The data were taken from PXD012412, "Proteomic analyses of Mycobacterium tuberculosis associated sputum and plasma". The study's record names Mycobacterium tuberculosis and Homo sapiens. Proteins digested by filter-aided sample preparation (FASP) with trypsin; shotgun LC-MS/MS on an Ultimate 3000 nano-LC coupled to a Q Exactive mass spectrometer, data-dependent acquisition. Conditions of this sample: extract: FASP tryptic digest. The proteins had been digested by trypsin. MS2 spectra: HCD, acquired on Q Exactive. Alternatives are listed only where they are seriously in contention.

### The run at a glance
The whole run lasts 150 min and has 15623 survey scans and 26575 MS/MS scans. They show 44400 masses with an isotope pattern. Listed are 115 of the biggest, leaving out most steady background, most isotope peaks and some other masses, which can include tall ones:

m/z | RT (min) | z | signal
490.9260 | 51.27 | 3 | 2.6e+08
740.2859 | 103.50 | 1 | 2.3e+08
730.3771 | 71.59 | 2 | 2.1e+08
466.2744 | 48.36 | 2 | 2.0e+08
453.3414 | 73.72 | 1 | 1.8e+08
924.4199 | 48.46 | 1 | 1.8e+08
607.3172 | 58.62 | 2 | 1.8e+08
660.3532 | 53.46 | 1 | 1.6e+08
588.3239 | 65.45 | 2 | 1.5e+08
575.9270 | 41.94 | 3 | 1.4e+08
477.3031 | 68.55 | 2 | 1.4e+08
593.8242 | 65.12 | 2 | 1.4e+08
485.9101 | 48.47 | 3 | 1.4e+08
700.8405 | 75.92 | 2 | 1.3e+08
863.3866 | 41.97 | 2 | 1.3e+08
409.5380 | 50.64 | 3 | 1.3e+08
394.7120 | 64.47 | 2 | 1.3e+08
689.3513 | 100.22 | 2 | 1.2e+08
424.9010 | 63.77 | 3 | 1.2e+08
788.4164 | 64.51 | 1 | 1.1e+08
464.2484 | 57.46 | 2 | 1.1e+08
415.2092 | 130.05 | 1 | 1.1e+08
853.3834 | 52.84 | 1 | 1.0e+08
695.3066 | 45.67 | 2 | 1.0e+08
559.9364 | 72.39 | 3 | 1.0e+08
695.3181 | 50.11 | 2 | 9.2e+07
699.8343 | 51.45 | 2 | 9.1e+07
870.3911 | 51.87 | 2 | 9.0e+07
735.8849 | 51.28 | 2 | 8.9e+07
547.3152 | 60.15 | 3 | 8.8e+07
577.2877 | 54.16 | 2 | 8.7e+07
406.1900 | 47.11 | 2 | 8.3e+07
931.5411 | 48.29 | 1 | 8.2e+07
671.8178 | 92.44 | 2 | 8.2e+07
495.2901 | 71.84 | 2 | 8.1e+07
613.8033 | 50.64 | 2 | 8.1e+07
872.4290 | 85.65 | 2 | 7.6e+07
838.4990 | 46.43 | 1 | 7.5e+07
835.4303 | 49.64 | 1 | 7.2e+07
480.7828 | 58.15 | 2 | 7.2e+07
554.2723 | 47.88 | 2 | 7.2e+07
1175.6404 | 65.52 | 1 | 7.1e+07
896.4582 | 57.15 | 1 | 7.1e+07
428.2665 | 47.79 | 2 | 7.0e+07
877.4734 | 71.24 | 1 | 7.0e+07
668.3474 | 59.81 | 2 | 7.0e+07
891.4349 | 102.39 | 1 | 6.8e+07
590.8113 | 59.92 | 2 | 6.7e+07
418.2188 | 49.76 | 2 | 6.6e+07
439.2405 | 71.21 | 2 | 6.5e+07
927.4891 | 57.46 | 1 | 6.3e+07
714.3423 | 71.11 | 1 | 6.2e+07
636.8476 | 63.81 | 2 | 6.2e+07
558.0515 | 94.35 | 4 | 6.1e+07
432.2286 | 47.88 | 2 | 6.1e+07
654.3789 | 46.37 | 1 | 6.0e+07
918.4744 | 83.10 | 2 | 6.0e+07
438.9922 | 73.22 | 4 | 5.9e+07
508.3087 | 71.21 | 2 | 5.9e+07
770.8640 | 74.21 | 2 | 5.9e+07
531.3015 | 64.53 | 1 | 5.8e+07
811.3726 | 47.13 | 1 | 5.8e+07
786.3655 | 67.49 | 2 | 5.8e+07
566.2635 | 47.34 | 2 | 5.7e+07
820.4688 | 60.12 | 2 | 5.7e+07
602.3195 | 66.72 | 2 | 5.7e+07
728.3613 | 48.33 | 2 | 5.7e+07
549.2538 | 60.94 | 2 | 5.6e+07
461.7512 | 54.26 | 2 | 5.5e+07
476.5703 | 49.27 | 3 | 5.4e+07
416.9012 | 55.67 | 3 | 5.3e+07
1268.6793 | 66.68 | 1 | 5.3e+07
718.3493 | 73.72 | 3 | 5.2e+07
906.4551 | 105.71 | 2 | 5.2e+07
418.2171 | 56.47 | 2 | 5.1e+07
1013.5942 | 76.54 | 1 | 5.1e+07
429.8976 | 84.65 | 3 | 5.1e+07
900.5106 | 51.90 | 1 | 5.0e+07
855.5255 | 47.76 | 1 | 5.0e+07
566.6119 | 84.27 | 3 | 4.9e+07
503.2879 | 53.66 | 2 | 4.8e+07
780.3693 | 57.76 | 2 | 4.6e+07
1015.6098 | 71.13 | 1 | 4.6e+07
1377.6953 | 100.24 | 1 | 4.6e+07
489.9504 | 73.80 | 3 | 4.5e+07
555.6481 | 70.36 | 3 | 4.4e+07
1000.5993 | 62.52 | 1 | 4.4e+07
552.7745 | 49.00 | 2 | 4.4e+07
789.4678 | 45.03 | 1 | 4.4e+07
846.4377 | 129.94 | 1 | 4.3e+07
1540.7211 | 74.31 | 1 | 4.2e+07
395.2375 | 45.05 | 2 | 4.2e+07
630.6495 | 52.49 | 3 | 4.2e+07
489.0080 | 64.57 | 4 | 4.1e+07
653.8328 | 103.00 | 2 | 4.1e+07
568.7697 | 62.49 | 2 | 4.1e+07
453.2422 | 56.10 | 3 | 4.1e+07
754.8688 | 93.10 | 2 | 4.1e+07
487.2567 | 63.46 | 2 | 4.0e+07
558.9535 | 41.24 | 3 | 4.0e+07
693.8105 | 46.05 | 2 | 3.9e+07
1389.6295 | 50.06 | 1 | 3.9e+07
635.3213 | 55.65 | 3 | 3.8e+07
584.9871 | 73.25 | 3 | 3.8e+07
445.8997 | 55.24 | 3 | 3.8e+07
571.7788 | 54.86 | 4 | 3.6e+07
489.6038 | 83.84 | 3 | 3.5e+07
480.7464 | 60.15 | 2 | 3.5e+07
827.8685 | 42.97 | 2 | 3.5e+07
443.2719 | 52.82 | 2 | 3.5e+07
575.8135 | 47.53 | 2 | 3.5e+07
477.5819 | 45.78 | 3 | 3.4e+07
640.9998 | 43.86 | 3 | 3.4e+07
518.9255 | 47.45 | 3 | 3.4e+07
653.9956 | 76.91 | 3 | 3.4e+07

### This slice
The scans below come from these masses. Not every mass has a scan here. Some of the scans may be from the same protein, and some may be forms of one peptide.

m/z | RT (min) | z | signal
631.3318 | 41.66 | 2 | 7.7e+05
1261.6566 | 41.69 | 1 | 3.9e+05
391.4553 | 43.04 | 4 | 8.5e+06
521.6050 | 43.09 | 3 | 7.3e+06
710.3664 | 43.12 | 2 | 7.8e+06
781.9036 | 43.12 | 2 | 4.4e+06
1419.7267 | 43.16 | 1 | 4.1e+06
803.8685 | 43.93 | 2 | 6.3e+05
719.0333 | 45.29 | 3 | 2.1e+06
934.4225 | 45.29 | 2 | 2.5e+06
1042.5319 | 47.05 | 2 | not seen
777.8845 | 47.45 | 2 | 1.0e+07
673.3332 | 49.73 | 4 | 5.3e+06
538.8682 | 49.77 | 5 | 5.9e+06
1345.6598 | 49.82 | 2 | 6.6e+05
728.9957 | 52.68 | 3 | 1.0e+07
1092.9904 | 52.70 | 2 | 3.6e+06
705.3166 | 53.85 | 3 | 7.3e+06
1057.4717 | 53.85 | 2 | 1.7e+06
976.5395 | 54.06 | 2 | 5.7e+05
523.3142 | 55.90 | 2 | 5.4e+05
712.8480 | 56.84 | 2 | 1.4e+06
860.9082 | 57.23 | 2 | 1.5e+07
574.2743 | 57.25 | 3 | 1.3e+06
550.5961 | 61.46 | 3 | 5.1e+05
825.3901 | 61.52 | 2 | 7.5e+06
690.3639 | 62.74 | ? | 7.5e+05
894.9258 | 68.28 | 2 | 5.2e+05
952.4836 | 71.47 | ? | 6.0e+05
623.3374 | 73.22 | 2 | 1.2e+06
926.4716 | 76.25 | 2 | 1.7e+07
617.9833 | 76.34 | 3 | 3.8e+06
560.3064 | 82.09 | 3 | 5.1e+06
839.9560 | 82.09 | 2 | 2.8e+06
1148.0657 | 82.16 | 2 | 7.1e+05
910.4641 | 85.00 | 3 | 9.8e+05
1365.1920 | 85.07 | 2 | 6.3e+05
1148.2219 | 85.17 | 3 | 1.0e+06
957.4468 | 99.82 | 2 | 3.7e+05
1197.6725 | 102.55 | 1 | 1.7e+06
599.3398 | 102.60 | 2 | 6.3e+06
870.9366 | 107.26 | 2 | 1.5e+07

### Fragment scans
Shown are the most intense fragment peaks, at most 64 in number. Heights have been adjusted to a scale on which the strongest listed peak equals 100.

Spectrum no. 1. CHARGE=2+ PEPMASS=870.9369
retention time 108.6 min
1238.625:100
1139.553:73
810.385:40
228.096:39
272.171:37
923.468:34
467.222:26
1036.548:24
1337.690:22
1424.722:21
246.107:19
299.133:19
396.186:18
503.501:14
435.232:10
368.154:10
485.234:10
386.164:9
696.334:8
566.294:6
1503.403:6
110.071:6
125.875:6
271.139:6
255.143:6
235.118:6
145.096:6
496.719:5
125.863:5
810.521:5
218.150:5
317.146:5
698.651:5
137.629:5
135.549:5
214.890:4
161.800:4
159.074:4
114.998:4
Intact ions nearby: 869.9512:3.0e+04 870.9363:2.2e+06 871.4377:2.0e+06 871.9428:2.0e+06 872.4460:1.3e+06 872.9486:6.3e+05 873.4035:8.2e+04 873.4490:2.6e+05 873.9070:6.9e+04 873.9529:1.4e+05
Explained peaks: 159.074 = int GT, 228.096 = b(3)-18, 246.107 = b(3), 255.143 = y(2)-17, 272.171 = y(2), 299.133 = b(4)-18, 317.146 = b(4), 386.164 = b(5)-18, 435.232 = y(3), 485.234 = b(6)-18, 696.334 = y(5), 810.385 = y(6), 923.468 = y(7), 1036.548 = y(8), 1139.553 = y(9), 1238.625 = y(10), 1337.690 = y(11), 1424.722 = y(12)
Possible peptides:
- SGTASVVCLLNNFYPR, confident, 99%
Source protein: Immunoglobulin kappa light chain (P0DOX7) (or a close relative)

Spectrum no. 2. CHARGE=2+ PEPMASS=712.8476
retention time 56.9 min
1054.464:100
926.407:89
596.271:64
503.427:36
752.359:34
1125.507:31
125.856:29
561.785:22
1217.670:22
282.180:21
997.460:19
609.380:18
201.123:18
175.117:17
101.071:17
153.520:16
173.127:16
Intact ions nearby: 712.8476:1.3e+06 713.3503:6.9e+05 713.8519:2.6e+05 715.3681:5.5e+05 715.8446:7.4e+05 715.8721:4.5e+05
Explained peaks: 173.127 = int SL-28, 175.117 = y(1), 201.123 = int SL, 282.180 = b(3)-18, 596.271 = y(6), 752.359 = y(8), 926.407 = y(9), 997.460 = y(10), 1054.464 = y(11), 1125.507 = y(12)
Possible peptides:
- VSLAGAC(pam)GVGGYGSR, fairly confident, 90%
Source protein: Keratin, type II cytoskeletal 5 (KRT5, P13647) (or a close relative), a common contaminant

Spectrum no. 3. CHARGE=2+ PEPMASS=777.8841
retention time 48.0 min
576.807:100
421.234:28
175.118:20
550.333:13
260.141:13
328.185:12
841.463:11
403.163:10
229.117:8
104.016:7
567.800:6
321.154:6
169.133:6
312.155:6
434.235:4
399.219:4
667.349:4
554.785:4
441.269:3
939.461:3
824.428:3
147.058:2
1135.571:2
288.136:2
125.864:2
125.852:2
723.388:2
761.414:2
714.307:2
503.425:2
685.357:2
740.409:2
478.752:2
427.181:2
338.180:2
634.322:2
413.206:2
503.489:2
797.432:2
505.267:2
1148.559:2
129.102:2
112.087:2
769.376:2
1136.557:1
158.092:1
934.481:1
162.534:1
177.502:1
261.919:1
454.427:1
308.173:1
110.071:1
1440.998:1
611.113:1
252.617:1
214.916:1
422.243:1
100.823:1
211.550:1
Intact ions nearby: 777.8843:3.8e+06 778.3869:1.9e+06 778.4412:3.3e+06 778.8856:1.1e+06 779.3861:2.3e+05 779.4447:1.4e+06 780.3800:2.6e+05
Explained peaks: 112.087 = imm R-17, 147.058 = a(1), 158.092 = y(1)-17, 175.118 = y(1), 229.117 = int LD, 260.141 = a(2), 288.136 = b(2), 312.155 = int DPV, 403.163 = b(3), 421.234 = y(7)(2+), 427.181 = int DPVD, 478.752 = y(8)(2+), 567.800 = y(10)-18(2+), 576.807 = y(10)(2+), 634.322 = y(11)(2+), 714.307 = b(6), 723.388 = y(6)-17, 740.409 = y(6), 769.376 = parent-17(2+), 824.428 = y(7)-17, 841.463 = y(7), 939.461 = y(8)-17, 1135.571 = y(10)-17
Possible peptides:
- C(pam)LDPVDTPNPTRR, leaning, 70%
Source protein: Antileukoproteinase (SLPI, P03973), if the peptide is right

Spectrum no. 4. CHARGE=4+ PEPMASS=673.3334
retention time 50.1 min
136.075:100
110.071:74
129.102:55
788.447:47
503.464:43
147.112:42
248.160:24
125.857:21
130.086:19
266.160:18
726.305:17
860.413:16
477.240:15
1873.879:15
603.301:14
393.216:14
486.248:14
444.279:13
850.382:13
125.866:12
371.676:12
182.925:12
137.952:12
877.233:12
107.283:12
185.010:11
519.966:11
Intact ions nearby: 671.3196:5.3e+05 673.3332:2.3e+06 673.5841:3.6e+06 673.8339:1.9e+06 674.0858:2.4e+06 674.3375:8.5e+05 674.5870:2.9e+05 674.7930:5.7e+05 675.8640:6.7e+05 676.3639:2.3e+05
Explained peaks: 110.071 = imm H, 129.102 = y(1)-18, 130.086 = y(1)-17, 136.075 = imm Y, 147.112 = y(1), 248.160 = y(2), 266.160 = y(5)(2+), 444.279 = y(4), 477.240 = b(8)-18(2+), 486.248 = b(8)(2+), 603.301 = b(10)(2+), 788.447 = y(8), 860.413 = y(16)(2+)
Possible peptides:
- ADYEKHKVYACEVTHQGLSSPVTK, fairly confident, 90%
Source protein: Immunoglobulin kappa light chain (P0DOX7) (or a close relative)

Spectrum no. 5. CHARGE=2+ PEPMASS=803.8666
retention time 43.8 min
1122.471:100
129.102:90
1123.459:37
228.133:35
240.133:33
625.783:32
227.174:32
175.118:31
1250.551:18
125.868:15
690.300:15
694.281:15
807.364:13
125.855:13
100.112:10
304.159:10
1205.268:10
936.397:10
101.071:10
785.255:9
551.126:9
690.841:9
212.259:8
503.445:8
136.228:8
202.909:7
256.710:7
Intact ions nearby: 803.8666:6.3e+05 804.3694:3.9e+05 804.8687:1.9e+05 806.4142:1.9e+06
Explained peaks: 101.071 = a(2), 175.118 = y(1), 228.133 = b(3), 304.159 = y(2), 625.783 = y(10)(2+), 690.300 = y(11)(2+), 694.281 = y(5), 807.364 = y(6), 936.397 = y(7), 1122.471 = y(9), 1250.551 = y(10)
Possible peptides:
- GAVEKGEELSC(pam)EER, leaning, 70%
Source protein: 14-3-3 protein sigma (SFN, P31947), if the peptide is right

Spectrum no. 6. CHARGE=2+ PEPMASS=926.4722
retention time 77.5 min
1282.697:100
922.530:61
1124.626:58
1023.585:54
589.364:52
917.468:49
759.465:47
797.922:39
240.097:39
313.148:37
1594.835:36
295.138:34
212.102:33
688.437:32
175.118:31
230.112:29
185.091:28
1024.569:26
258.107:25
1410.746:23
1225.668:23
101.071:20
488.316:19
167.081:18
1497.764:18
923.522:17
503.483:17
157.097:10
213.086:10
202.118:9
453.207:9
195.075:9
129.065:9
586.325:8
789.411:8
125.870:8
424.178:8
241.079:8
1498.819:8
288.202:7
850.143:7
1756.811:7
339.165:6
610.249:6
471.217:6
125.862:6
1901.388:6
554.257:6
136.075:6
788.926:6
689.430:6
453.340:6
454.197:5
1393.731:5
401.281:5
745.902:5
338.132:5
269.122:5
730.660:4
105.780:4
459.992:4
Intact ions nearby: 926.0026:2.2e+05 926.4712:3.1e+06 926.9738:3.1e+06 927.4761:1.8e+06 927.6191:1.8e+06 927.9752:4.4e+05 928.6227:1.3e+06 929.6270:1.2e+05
Explained peaks: 101.071 = a(1), 136.075 = imm Y, 157.097 = int PS-28, 167.081 = int PS-18, 175.118 = y(1), 185.091 = int PS, 230.112 = a(2), 240.097 = b(2)-18, 241.079 = b(2)-17, 258.107 = b(2), 288.202 = y(2), 295.138 = int PSQ-18, 313.148 = int PSQ, 338.132 = b(3)-17, 401.281 = y(3), 424.178 = b(4)-18, 471.217 = int PSQGT, 488.316 = y(4), 589.364 = y(5), 610.249 = b(6)-17, 688.437 = y(6), 759.465 = y(7), 788.926 = y(15)-18(2+), 789.411 = y(15)-17(2+), 797.922 = y(15)(2+), 917.468 = parent-18(2+), 922.530 = y(8), 1023.585 = y(9), 1124.626 = y(10), 1225.668 = y(11), 1282.697 = y(12), 1393.731 = y(13)-17, 1410.746 = y(13), 1594.835 = y(15)
Possible peptides:
- QEPSQGTTTYAVTSILR, confident, 99%
Source protein: Immunoglobulin alpha-2 heavy chain (P0DOX2) (or a close relative)

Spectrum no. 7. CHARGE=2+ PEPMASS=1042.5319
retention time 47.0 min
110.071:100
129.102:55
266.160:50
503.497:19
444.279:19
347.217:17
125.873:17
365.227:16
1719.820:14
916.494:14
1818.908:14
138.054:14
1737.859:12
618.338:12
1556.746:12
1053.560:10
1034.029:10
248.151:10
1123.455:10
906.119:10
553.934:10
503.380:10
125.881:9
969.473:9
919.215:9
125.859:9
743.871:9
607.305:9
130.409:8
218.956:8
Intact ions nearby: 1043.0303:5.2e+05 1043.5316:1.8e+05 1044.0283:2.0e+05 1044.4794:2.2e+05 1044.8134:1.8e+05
Explained peaks: 110.071 = imm H, 129.102 = y(1)-18, 248.151 = b(2)-18, 266.160 = b(2), 347.217 = b(3)-18, 365.227 = b(3), 444.279 = y(4), 618.338 = y(6), 916.494 = y(9), 969.473 = b(18)(2+), 1034.029 = parent-17(2+), 1053.560 = y(10), 1556.746 = y(15), 1719.820 = y(16), 1818.908 = y(17)
Possible peptides:
- HKVYACEVTHQGLSSPVTK, confident, 99%
Source protein: Immunoglobulin kappa light chain (P0DOX7) (or a close relative)

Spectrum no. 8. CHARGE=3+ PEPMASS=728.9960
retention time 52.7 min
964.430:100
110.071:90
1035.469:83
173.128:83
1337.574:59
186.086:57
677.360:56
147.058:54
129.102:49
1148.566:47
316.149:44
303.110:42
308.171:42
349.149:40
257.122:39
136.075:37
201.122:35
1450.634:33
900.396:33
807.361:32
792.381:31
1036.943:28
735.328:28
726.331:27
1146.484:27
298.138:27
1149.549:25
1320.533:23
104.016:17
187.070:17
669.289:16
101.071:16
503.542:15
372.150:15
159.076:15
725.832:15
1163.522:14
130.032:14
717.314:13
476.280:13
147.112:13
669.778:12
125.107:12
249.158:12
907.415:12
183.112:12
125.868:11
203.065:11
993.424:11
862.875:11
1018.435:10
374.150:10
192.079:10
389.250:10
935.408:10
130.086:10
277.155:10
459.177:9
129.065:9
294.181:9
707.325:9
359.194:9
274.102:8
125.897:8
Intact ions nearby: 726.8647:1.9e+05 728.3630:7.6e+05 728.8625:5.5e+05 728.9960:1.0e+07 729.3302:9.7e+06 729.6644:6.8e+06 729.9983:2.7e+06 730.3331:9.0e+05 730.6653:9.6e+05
Explained peaks: 101.071 = imm Q, 129.065 = int AG, 129.102 = y(1)-18, 130.086 = y(1)-17, 136.075 = imm Y, 147.112 = y(1), 159.076 = int DA-28, 173.128 = a(2), 183.112 = b(2)-18, 186.086 = int GQ, 187.070 = int DA, 201.122 = b(2), 203.065 = int SD, 249.158 = int YL-28, 257.122 = int AGQ, 274.102 = int SDA, 277.155 = int YL, 298.138 = b(3)-18, 303.110 = int C(pam)Q, 316.149 = b(3), 349.149 = int GQY, 372.150 = int DAGQ, 374.150 = int C(pam)QA, 389.250 = y(3), 476.280 = y(4), 669.289 = y(12)(2+), 677.360 = y(6), 717.314 = b(7)-18, 725.832 = y(13)(2+), 735.328 = b(7), 792.381 = y(7), 807.361 = y(14)(2+), 862.875 = y(15)-17(2+), 907.415 = y(8), 964.430 = y(9), 1018.435 = y(10)-17, 1035.469 = y(10), 1163.522 = y(11), 1320.533 = y(12)-17, 1337.574 = y(12)
Possible peptides:
- LSDAGQYLC(pam)QAGDDSNSNKK, fairly confident, 90%
Source protein: Polymeric immunoglobulin receptor (PIGR, P01833)

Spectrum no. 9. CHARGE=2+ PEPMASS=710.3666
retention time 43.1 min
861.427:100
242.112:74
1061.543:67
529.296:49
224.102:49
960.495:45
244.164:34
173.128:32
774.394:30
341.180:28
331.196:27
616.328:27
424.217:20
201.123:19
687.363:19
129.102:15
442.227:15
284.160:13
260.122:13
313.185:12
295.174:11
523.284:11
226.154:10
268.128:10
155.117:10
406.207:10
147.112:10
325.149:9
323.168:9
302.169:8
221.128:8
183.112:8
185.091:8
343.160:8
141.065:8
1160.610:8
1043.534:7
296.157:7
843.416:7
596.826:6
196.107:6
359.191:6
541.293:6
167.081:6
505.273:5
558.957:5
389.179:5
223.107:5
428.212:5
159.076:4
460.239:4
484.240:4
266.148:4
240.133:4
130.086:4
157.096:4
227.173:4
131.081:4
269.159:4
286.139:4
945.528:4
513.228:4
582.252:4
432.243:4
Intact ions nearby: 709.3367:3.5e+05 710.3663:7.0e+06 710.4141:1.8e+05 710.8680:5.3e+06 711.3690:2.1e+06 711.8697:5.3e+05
Explained peaks: 129.102 = y(1)-18, 130.086 = y(1)-17, 131.081 = a(2), 141.065 = b(2)-18, 147.112 = y(1), 157.096 = int SP-28, 159.076 = b(2), 167.081 = int SP-18, 173.128 = int TV-28, 183.112 = int TV-18, 185.091 = int SP, 201.123 = int TV, 226.154 = y(2)-18, 242.112 = b(3)-18, 244.164 = y(2), 260.122 = b(3), 268.128 = int SPT-18, 284.160 = int TTV-18, 286.139 = int SPT, 302.169 = int TTV, 313.185 = y(3)-18, 331.196 = y(3), 341.180 = b(4)-18, 343.160 = int SASP, 359.191 = b(4), 432.243 = y(4), 442.227 = b(5)-18, 460.239 = b(5), 529.296 = y(5), 541.293 = b(6)-18, 616.328 = y(6), 687.363 = y(7), 774.394 = y(8), 843.416 = y(9)-18, 861.427 = y(9), 960.495 = y(10), 1043.534 = y(11)-18, 1061.543 = y(11), 1160.610 = y(12)
Possible peptides:
- GTTVTVSSASPTSPK, confident, 99%
Source protein: Immunoglobulin alpha-2 heavy chain (P0DOX2)

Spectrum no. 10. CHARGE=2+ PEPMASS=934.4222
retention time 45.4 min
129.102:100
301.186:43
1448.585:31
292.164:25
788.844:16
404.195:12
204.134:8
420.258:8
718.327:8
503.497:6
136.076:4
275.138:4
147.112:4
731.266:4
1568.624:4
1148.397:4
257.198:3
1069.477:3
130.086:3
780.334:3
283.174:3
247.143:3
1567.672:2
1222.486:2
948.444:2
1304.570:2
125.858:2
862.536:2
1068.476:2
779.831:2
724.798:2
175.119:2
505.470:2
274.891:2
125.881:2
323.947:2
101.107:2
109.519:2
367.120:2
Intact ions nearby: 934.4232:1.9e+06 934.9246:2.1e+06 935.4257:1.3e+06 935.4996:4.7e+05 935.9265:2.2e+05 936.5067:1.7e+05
Explained peaks: 101.107 = imm K, 129.102 = y(1)-18, 130.086 = y(1)-17, 136.076 = imm Y, 147.112 = y(1), 204.134 = y(2), 257.198 = int KK, 275.138 = b(2)-17, 283.174 = y(3)-18, 292.164 = b(2), 301.186 = y(3), 404.195 = y(4), 420.258 = b(3), 718.327 = y(6), 724.798 = y(12)(2+), 731.266 = int PEC(pam)QSD, 779.831 = y(13)-18(2+), 780.334 = y(13)-17(2+), 788.844 = y(13)(2+), 1222.486 = y(10), 1448.585 = y(12), 1567.672 = b(12)
Possible peptides:
- YKKPEC(pam)QSDWQCPGK, leaning, 70%
Source protein: Antileukoproteinase (SLPI, P03973), if the peptide is right

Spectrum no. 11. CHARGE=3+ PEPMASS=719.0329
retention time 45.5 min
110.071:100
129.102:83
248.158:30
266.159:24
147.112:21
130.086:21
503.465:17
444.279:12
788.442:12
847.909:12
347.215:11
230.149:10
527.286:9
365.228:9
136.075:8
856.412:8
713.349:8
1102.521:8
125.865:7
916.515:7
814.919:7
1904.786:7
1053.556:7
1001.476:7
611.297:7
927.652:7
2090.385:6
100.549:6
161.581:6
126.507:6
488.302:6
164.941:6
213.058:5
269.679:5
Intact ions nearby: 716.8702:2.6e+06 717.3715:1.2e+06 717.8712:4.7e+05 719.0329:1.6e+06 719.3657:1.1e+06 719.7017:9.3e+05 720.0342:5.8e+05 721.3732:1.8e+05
Relative to scan 7, this peptide measures about 71.03 Da heavier. Recurring here: scan 7's b(2), b(3), y(4), y(9) and y(10).
Explained peaks: 110.071 = imm H, 129.102 = y(1)-18, 130.086 = y(1)-17, 136.075 = imm Y, 147.112 = y(1), 230.149 = y(2)-18, 248.158 = y(2), 266.159 = b(2), 347.215 = b(3)-18, 365.228 = b(3), 444.279 = y(4), 527.286 = y(10)(2+), 611.297 = b(10)-18(2+), 713.349 = parent-17(3+), 788.442 = y(8), 847.909 = b(15)-17(2+), 856.412 = b(15)(2+), 916.515 = y(9), 1001.476 = b(8), 1053.556 = y(10), 1102.521 = b(9)
Possible peptides:
- HKVYAC(pam)EVTHQGLSSPVTK, leaning, 70%
Source protein: Immunoglobulin kappa light chain (P0DOX7) (or a close relative), if the peptide is right

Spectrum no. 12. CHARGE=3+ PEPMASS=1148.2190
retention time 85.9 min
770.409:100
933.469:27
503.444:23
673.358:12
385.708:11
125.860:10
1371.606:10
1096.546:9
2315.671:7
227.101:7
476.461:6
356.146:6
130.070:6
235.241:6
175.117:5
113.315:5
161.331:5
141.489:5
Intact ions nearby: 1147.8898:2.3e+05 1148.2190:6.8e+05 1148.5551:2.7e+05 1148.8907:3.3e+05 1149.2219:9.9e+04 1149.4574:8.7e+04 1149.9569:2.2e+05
Explained peaks: 175.117 = y(1), 385.708 = y(5)(2+), 770.409 = y(5), 1096.546 = b(19)(2+)
Possible peptides:
- WMKASFTNIIDTHFEVTGLVEDHRYEFR picked at isotope +1, doubtful, 25%
- WMKASFTN(deam)IIDTHFEVTGLVEDHRYEFR, doubtful, 15%
The extra dalton could be deamidation or an isotope peak.
Source protein: Titin (TTN, Q8WZ42), if the peptide is right

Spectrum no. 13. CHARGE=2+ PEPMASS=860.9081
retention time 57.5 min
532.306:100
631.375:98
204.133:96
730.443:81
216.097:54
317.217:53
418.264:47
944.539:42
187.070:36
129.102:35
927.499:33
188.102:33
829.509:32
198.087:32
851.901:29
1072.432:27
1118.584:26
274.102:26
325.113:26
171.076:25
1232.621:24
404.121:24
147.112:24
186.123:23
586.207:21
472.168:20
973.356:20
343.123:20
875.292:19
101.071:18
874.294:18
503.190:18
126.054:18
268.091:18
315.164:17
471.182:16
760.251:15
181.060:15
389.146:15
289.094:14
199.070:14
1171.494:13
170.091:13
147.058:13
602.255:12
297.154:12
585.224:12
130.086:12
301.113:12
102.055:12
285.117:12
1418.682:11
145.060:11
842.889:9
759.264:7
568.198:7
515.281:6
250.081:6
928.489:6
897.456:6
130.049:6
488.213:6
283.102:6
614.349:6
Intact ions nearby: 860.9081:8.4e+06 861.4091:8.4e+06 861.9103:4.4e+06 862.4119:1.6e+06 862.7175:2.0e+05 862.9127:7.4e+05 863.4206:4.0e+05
Explained peaks: 101.071 = a(1), 102.055 = imm E, 129.102 = y(1)-18, 130.086 = y(1)-17, 145.060 = int SG, 147.112 = y(1), 186.123 = y(2)-18, 187.070 = int GE, 188.102 = a(2), 198.087 = b(2)-18, 199.070 = b(2)-17, 204.133 = y(2), 216.097 = b(2), 274.102 = int SGE, 283.102 = int GEN-18, 285.117 = b(3)-18, 289.094 = int NC(pam), 297.154 = int VNT-18, 301.113 = int GEN, 315.164 = int VNT, 317.217 = y(3), 343.123 = b(4)-17, 389.146 = int C(pam)DV, 404.121 = int NC(pam)D, 418.264 = y(4), 471.182 = b(5)-18, 472.168 = b(5)-17, 488.213 = int C(pam)DVV, 503.190 = int NC(pam)DV, 515.281 = y(5)-17, 532.306 = y(5), 585.224 = b(6)-18, 586.207 = b(6)-17, 614.349 = y(6)-17, 631.375 = y(6), 730.443 = y(7), 759.264 = b(7)-18, 760.251 = b(7)-17, 829.509 = y(8), 851.901 = parent-18(2+), 874.294 = b(8)-18, 875.292 = b(8)-18+i, 944.539 = y(9), 973.356 = b(9)-18, 1072.432 = b(10)-18, 1118.584 = y(10), 1171.494 = b(11)-18, 1232.621 = y(11), 1418.682 = y(13)
Possible peptides:
- QSSGENC(pam)DVVVNTLGK, fairly confident, 90%
Source protein: Polymeric immunoglobulin receptor (PIGR, P01833)

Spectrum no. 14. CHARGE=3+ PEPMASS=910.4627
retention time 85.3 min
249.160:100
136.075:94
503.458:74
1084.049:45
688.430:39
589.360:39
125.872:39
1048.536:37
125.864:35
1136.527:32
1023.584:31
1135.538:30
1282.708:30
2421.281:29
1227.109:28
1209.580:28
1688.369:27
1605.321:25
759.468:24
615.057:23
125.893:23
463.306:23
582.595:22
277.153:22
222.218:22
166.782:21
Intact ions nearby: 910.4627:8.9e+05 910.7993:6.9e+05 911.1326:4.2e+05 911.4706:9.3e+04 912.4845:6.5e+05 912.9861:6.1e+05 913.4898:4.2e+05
Relative to scan 6, the neutral mass is about 877.44 Da heavier. The peaks in common include that scan's y(5), y(6), y(7), y(9) and y(12). Moved by the same mass: that scan's b(2) to 1135.538 (b(9) here).
Explained peaks: 136.075 = imm Y, 249.160 = a(2), 277.153 = b(2), 589.360 = y(5), 688.430 = y(6), 759.468 = y(7), 1023.584 = y(9), 1135.538 = b(9), 1227.109 = y(22)(2+), 1282.708 = y(12)
Possible peptides:
- YLTWASRQEPSQGTTTYAVTSILR, fairly confident, 90%
Source protein: Immunoglobulin alpha-2 heavy chain (P0DOX2) (or a close relative)

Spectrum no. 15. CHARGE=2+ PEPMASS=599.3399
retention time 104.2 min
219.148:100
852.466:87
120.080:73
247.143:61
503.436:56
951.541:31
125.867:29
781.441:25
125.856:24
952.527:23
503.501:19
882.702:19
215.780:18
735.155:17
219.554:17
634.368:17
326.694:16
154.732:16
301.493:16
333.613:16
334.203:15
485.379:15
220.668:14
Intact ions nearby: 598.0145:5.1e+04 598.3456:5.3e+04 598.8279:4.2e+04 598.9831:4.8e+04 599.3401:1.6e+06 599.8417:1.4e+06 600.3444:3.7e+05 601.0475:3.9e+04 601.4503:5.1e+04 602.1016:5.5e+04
Explained peaks: 120.080 = imm F, 219.148 = a(2), 247.143 = b(2), 634.368 = y(5), 781.441 = y(6), 852.466 = y(7), 951.541 = y(8)
Possible peptides:
- VFVAFQAFLR, fairly confident, 90%
Source protein: Pancreatic adenocarcinoma up-regulated factor (ZG16B, Q96DA0)

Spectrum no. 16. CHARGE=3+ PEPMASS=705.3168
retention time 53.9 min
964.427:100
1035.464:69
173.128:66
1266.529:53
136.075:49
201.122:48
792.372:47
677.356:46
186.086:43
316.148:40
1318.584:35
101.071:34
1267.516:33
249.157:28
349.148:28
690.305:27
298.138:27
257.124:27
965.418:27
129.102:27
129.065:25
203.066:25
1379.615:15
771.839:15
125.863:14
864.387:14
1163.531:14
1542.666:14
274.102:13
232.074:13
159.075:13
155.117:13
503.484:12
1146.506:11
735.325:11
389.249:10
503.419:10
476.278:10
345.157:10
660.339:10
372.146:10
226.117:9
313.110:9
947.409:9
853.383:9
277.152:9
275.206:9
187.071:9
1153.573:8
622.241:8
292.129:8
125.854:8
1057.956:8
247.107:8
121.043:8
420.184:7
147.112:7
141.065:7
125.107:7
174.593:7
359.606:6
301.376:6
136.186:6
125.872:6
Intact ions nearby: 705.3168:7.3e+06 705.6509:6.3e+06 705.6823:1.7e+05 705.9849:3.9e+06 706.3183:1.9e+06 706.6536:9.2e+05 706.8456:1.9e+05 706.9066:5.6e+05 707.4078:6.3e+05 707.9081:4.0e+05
Relative to scan 8, the neutral mass is about 71.04 Da lighter. Shared peaks include scan 8's y(1), y(3), y(4), y(6), y(7), y(9), y(10) and y(11). Moved by the same mass, divided by the ion's charge: that scan's y(12) to 1266.529, y(13)(2+) to 690.305, y(14)(2+) to 771.839.
Explained peaks: 101.071 = imm Q, 129.065 = int AG, 129.102 = y(1)-18, 136.075 = imm Y, 147.112 = y(1), 159.075 = int DA-28, 173.128 = a(2), 186.086 = int GQ, 187.071 = int DA, 201.122 = b(2), 203.066 = int SD, 232.074 = int CQ, 249.157 = int YL-28, 257.124 = int AGQ, 274.102 = int SDA, 275.206 = y(2), 277.152 = int YL, 292.129 = int QY, 298.138 = b(3)-18, 316.148 = b(3), 345.157 = int LCQ, 349.148 = int GQY, 372.146 = int DAGQ, 389.249 = y(3), 420.184 = int AGQY, 476.278 = y(4), 677.356 = y(6), 690.305 = y(13)(2+), 735.325 = b(7), 771.839 = y(14)(2+), 792.372 = y(7), 864.387 = y(16)(2+), 947.409 = y(9)-17, 964.427 = y(9), 1035.464 = y(10), 1146.506 = y(11)-17, 1163.531 = y(11), 1266.529 = y(12), 1379.615 = y(13), 1542.666 = y(14)
Possible peptides:
- LSDAGQYLCQAGDDSNSNKK, confident, 99%
Source protein: Polymeric immunoglobulin receptor (PIGR, P01833)

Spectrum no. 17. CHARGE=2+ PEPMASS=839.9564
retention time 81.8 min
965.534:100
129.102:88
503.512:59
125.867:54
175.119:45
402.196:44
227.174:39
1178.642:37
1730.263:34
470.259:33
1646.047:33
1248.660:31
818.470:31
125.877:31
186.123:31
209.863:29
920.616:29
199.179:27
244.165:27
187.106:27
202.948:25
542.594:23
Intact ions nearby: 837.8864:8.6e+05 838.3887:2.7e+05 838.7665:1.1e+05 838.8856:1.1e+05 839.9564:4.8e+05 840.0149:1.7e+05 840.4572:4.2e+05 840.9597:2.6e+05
Explained peaks: 175.119 = y(1), 186.123 = b(2), 402.196 = b(4), 818.470 = y(7), 965.534 = y(8), 1178.642 = y(10)
Possible peptides:
- KGTDVNVFNTILTTR, fairly confident, 90%
Source protein: Annexin A1 (ANXA1, P04083)

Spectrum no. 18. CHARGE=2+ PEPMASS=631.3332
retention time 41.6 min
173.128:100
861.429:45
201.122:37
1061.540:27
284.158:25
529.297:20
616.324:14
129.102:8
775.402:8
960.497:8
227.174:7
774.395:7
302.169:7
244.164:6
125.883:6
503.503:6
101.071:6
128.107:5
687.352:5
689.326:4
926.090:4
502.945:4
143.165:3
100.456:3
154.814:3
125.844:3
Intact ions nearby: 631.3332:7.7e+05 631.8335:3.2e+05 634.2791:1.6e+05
Relative to scan 9, this peptide measures about 158.07 Da lighter. Recurring here: that scan's y(2), y(5), y(6), y(8), y(9), y(10) and y(11). Shifted by that mass: that scan's b(4) to 201.122 (b(2) here), b(5) to 302.169 (b(3) here).
Explained peaks: 129.102 = y(1)-18, 173.128 = a(2), 201.122 = b(2), 244.164 = y(2), 284.158 = b(3)-18, 302.169 = b(3), 529.297 = y(5), 616.324 = y(6), 774.395 = y(8), 861.429 = y(9), 960.497 = y(10), 1061.540 = y(11)
Possible peptides:
- TVTVSSASPTSPK, confident, 99%
Source protein: Immunoglobulin alpha-2 heavy chain (P0DOX2)

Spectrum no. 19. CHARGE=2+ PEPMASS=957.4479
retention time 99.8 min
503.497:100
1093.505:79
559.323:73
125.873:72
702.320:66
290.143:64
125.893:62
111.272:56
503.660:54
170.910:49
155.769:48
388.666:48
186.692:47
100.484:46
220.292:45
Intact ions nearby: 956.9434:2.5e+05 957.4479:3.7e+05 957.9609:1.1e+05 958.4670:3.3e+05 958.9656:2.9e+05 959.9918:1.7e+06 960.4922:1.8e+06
Explained peaks: 290.143 = y(2), 702.320 = y(5), 1093.505 = y(8)
Possible peptides:
- QLCSFQIYEVPWEDR picked at isotope +1, tentative, 50%
Source protein: Cystatin-SA (CST2, P09228), if the peptide is right

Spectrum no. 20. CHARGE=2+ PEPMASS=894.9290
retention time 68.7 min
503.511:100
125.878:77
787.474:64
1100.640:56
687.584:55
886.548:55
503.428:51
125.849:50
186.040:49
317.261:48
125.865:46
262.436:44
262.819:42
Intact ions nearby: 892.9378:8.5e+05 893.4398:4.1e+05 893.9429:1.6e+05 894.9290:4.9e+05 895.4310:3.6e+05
Explained peaks: 787.474 = y(7), 886.548 = y(8), 1100.640 = y(10)
Possible peptides:
- (pyro)-QSSGENCDVVVNTLGKR, tentative, 60%
Source protein: Polymeric immunoglobulin receptor (PIGR, P01833), if the peptide is right

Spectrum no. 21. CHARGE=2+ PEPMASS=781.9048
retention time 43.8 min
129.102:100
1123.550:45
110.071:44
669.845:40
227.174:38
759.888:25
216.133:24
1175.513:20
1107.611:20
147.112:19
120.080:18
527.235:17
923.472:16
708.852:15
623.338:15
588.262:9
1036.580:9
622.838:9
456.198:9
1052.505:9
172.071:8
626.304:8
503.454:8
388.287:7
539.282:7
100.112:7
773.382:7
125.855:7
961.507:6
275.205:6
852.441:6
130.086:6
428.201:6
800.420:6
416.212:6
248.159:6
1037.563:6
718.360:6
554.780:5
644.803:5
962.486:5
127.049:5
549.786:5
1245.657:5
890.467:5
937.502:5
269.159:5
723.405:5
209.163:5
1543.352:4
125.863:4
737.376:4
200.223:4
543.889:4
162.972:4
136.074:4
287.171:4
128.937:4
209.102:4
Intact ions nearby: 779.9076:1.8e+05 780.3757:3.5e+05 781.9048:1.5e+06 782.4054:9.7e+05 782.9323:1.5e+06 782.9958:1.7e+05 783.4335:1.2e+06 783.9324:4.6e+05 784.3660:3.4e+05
Explained peaks: 110.071 = imm H, 120.080 = imm F, 129.102 = y(1)-18, 130.086 = y(1)-17, 136.074 = imm Y, 147.112 = y(1), 172.071 = b(2), 275.205 = y(2), 388.287 = y(3), 428.201 = a(4), 456.198 = b(4), 527.235 = b(5), 588.262 = b(10)(2+), 622.838 = y(10)(2+), 626.304 = b(6), 644.803 = b(11)(2+), 708.852 = b(12)(2+), 773.382 = parent-17(2+), 937.502 = y(7), 1036.580 = y(8), 1107.611 = y(9), 1175.513 = b(10)
Possible peptides:
- GNFHAVYRDDLKK, confident, 99%
Source protein: Protein S100-A8 (S100A8, P05109)

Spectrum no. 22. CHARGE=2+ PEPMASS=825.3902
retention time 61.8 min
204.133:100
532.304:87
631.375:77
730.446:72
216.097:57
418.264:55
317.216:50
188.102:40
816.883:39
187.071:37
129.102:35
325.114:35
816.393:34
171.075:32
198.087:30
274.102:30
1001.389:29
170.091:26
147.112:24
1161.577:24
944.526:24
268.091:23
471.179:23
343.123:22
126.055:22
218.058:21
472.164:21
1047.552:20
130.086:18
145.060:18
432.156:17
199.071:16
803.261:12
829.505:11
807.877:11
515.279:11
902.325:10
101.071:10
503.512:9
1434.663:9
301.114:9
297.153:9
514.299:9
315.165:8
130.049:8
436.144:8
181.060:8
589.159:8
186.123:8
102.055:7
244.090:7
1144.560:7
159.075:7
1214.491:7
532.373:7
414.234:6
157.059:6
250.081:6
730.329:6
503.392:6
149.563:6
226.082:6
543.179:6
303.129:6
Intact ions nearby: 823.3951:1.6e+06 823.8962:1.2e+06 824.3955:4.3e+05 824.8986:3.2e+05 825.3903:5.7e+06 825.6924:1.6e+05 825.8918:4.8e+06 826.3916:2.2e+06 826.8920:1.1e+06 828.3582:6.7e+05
Relative to scan 13, the neutral mass is about 71.04 Da lighter. Shared peaks include scan 13's y(2), y(3), y(4), y(5), y(6), y(7), y(8) and y(9). Shifted by that mass: that scan's y(10) to 1047.552, y(11) to 1161.577.
Explained peaks: 101.071 = a(1), 102.055 = imm E, 129.102 = y(1)-18, 130.086 = y(1)-17, 145.060 = int SG, 147.112 = y(1), 159.075 = int GE-28, 186.123 = y(2)-18, 187.071 = int GE, 188.102 = a(2), 198.087 = b(2)-18, 199.071 = b(2)-17, 204.133 = y(2), 216.097 = b(2), 218.058 = int NC, 226.082 = int EN-18, 244.090 = int EN, 274.102 = int SGE, 297.153 = int VNT-18, 301.114 = int GEN, 303.129 = b(3), 315.165 = int VNT, 317.216 = y(3), 343.123 = b(4)-17, 414.234 = int VVNT, 418.264 = y(4), 471.179 = b(5)-18, 472.164 = b(5)-17, 514.299 = y(5)-18, 515.279 = y(5)-17, 532.304 = y(5), 631.375 = y(6), 730.446 = y(7), 803.261 = b(8)-18, 816.393 = parent-18(2+), 816.883 = parent-17(2+), 829.505 = y(8), 902.325 = b(9)-18, 944.526 = y(9), 1001.389 = b(10)-18, 1047.552 = y(10), 1144.560 = y(11)-17, 1161.577 = y(11), 1214.491 = b(12)-18, 1434.663 = y(14)
Possible peptides:
- QSSGENCDVVVNTLGK, confident, 99%
Source protein: Polymeric immunoglobulin receptor (PIGR, P01833)

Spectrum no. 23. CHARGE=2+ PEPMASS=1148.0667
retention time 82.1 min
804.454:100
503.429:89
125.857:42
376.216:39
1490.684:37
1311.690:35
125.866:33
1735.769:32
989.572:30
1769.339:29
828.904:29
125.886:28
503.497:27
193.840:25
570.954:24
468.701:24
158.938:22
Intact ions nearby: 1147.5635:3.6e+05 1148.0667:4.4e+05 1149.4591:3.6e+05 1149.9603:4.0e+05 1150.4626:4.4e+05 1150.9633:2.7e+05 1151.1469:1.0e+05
Explained peaks: 376.216 = y(3), 804.454 = y(7), 1311.690 = y(12), 1490.684 = b(14)
Possible peptides:
- KGETFSCMVGHEALPLAFTQK picked at isotope +1, tentative, 60%
Source protein: Immunoglobulin alpha-2 heavy chain (P0DOX2) (or a close relative), if the peptide is right

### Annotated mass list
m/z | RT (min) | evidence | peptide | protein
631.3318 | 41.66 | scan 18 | TVTVSSASPTSPK | Immunoglobulin alpha-2 heavy chain (P0DOX2)
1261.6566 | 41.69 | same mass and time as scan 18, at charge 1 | TVTVSSASPTSPK | Immunoglobulin alpha-2 heavy chain (P0DOX2)
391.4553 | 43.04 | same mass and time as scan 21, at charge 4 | GNFHAVYRDDLKK | S100A8
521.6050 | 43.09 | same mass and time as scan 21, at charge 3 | GNFHAVYRDDLKK | S100A8
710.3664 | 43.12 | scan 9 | GTTVTVSSASPTSPK | Immunoglobulin alpha-2 heavy chain (P0DOX2)
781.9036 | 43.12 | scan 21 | GNFHAVYRDDLKK | S100A8
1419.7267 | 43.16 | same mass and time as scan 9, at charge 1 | GTTVTVSSASPTSPK | Immunoglobulin alpha-2 heavy chain (P0DOX2)
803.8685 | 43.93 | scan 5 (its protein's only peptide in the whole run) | GAVEKGEELSC(pam)EER (uncertain) | SFN, if the peptide is right (rests on one peptide)
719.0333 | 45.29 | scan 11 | HKVYAC(pam)EVTHQGLSSPVTK (uncertain) | Immunoglobulin kappa light chain (P0DOX7) (or a close relative), if the peptide is right
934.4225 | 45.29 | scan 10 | YKKPEC(pam)QSDWQCPGK (uncertain) | SLPI, if the peptide is right
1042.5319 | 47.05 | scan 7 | HKVYACEVTHQGLSSPVTK | Immunoglobulin kappa light chain (P0DOX7) (or a close relative)
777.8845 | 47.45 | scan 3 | C(pam)LDPVDTPNPTRR (uncertain) | SLPI, if the peptide is right
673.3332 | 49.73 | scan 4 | ADYEKHKVYACEVTHQGLSSPVTK | Immunoglobulin kappa light chain (P0DOX7) (or a close relative)
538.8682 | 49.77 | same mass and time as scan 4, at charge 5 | ADYEKHKVYACEVTHQGLSSPVTK | Immunoglobulin kappa light chain (P0DOX7) (or a close relative)
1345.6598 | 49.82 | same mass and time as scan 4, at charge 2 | ADYEKHKVYACEVTHQGLSSPVTK | Immunoglobulin kappa light chain (P0DOX7) (or a close relative)
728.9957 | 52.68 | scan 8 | LSDAGQYLC(pam)QAGDDSNSNKK | PIGR
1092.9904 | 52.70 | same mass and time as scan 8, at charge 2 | LSDAGQYLC(pam)QAGDDSNSNKK | PIGR
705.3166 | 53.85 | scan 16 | LSDAGQYLCQAGDDSNSNKK | PIGR
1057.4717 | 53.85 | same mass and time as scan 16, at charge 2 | LSDAGQYLCQAGDDSNSNKK | PIGR
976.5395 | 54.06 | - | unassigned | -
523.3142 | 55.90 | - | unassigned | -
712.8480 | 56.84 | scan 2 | VSLAGAC(pam)GVGGYGSR | KRT5 (or a close relative), a contaminant
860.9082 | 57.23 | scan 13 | QSSGENC(pam)DVVVNTLGK | PIGR
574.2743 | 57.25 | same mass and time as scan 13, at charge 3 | QSSGENC(pam)DVVVNTLGK | PIGR
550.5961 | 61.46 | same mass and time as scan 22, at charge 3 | QSSGENCDVVVNTLGK | PIGR
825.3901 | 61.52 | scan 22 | QSSGENCDVVVNTLGK | PIGR
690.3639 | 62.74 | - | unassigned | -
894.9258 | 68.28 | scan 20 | (pyro)-QSSGENCDVVVNTLGKR (uncertain) | PIGR, if the peptide is right
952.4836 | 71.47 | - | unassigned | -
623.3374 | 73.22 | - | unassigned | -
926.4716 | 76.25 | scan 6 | QEPSQGTTTYAVTSILR | Immunoglobulin alpha-2 heavy chain (P0DOX2) (or a close relative)
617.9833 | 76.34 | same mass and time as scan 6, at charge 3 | QEPSQGTTTYAVTSILR | Immunoglobulin alpha-2 heavy chain (P0DOX2) (or a close relative)
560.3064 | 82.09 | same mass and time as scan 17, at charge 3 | KGTDVNVFNTILTTR | ANXA1
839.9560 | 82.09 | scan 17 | KGTDVNVFNTILTTR | ANXA1
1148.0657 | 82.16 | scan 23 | KGETFSCMVGHEALPLAFTQK picked at isotope +1 (uncertain) | Immunoglobulin alpha-2 heavy chain (P0DOX2) (or a close relative), if the peptide is right
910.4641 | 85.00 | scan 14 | YLTWASRQEPSQGTTTYAVTSILR | Immunoglobulin alpha-2 heavy chain (P0DOX2) (or a close relative)
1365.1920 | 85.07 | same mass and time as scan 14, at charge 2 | YLTWASRQEPSQGTTTYAVTSILR | Immunoglobulin alpha-2 heavy chain (P0DOX2) (or a close relative)
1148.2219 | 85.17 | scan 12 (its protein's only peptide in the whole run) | WMKASFTNIIDTHFEVTGLVEDHRYEFR picked at isotope +1 (only a guess) | TTN, if the peptide is right (rests on one peptide)
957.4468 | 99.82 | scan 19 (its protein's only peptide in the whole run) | QLCSFQIYEVPWEDR picked at isotope +1 (uncertain) | CST2, if the peptide is right (rests on one peptide)
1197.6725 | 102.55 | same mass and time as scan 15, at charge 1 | VFVAFQAFLR | ZG16B
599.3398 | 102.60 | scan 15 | VFVAFQAFLR | ZG16B
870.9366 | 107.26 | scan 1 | SGTASVVCLLNNFYPR | Immunoglobulin kappa light chain (P0DOX7) (or a close relative)

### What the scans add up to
- Scans 1, 4 and 7: 3 peptides of Immunoglobulin kappa light chain (P0DOX7). These scans cover residues 127-142 and 184-207 of its 214 residues. Each could also come from a close relative. Scan 11 may belong here too.
- Scans 6, 9, 14 and 18: 4 peptides of Immunoglobulin alpha-2 heavy chain (P0DOX2). These scans cover residues 108-122 and 378-401 of its 455 residues. 2 of the peptides could also come from a close relative. Scan 23 may belong here too.
- Scans 8, 13, 16 and 22: 2 peptides of Polymeric immunoglobulin receptor (PIGR, P01833). These scans cover residues 212-231 and 273-288 of its 764 residues. Scan 20 may belong here too.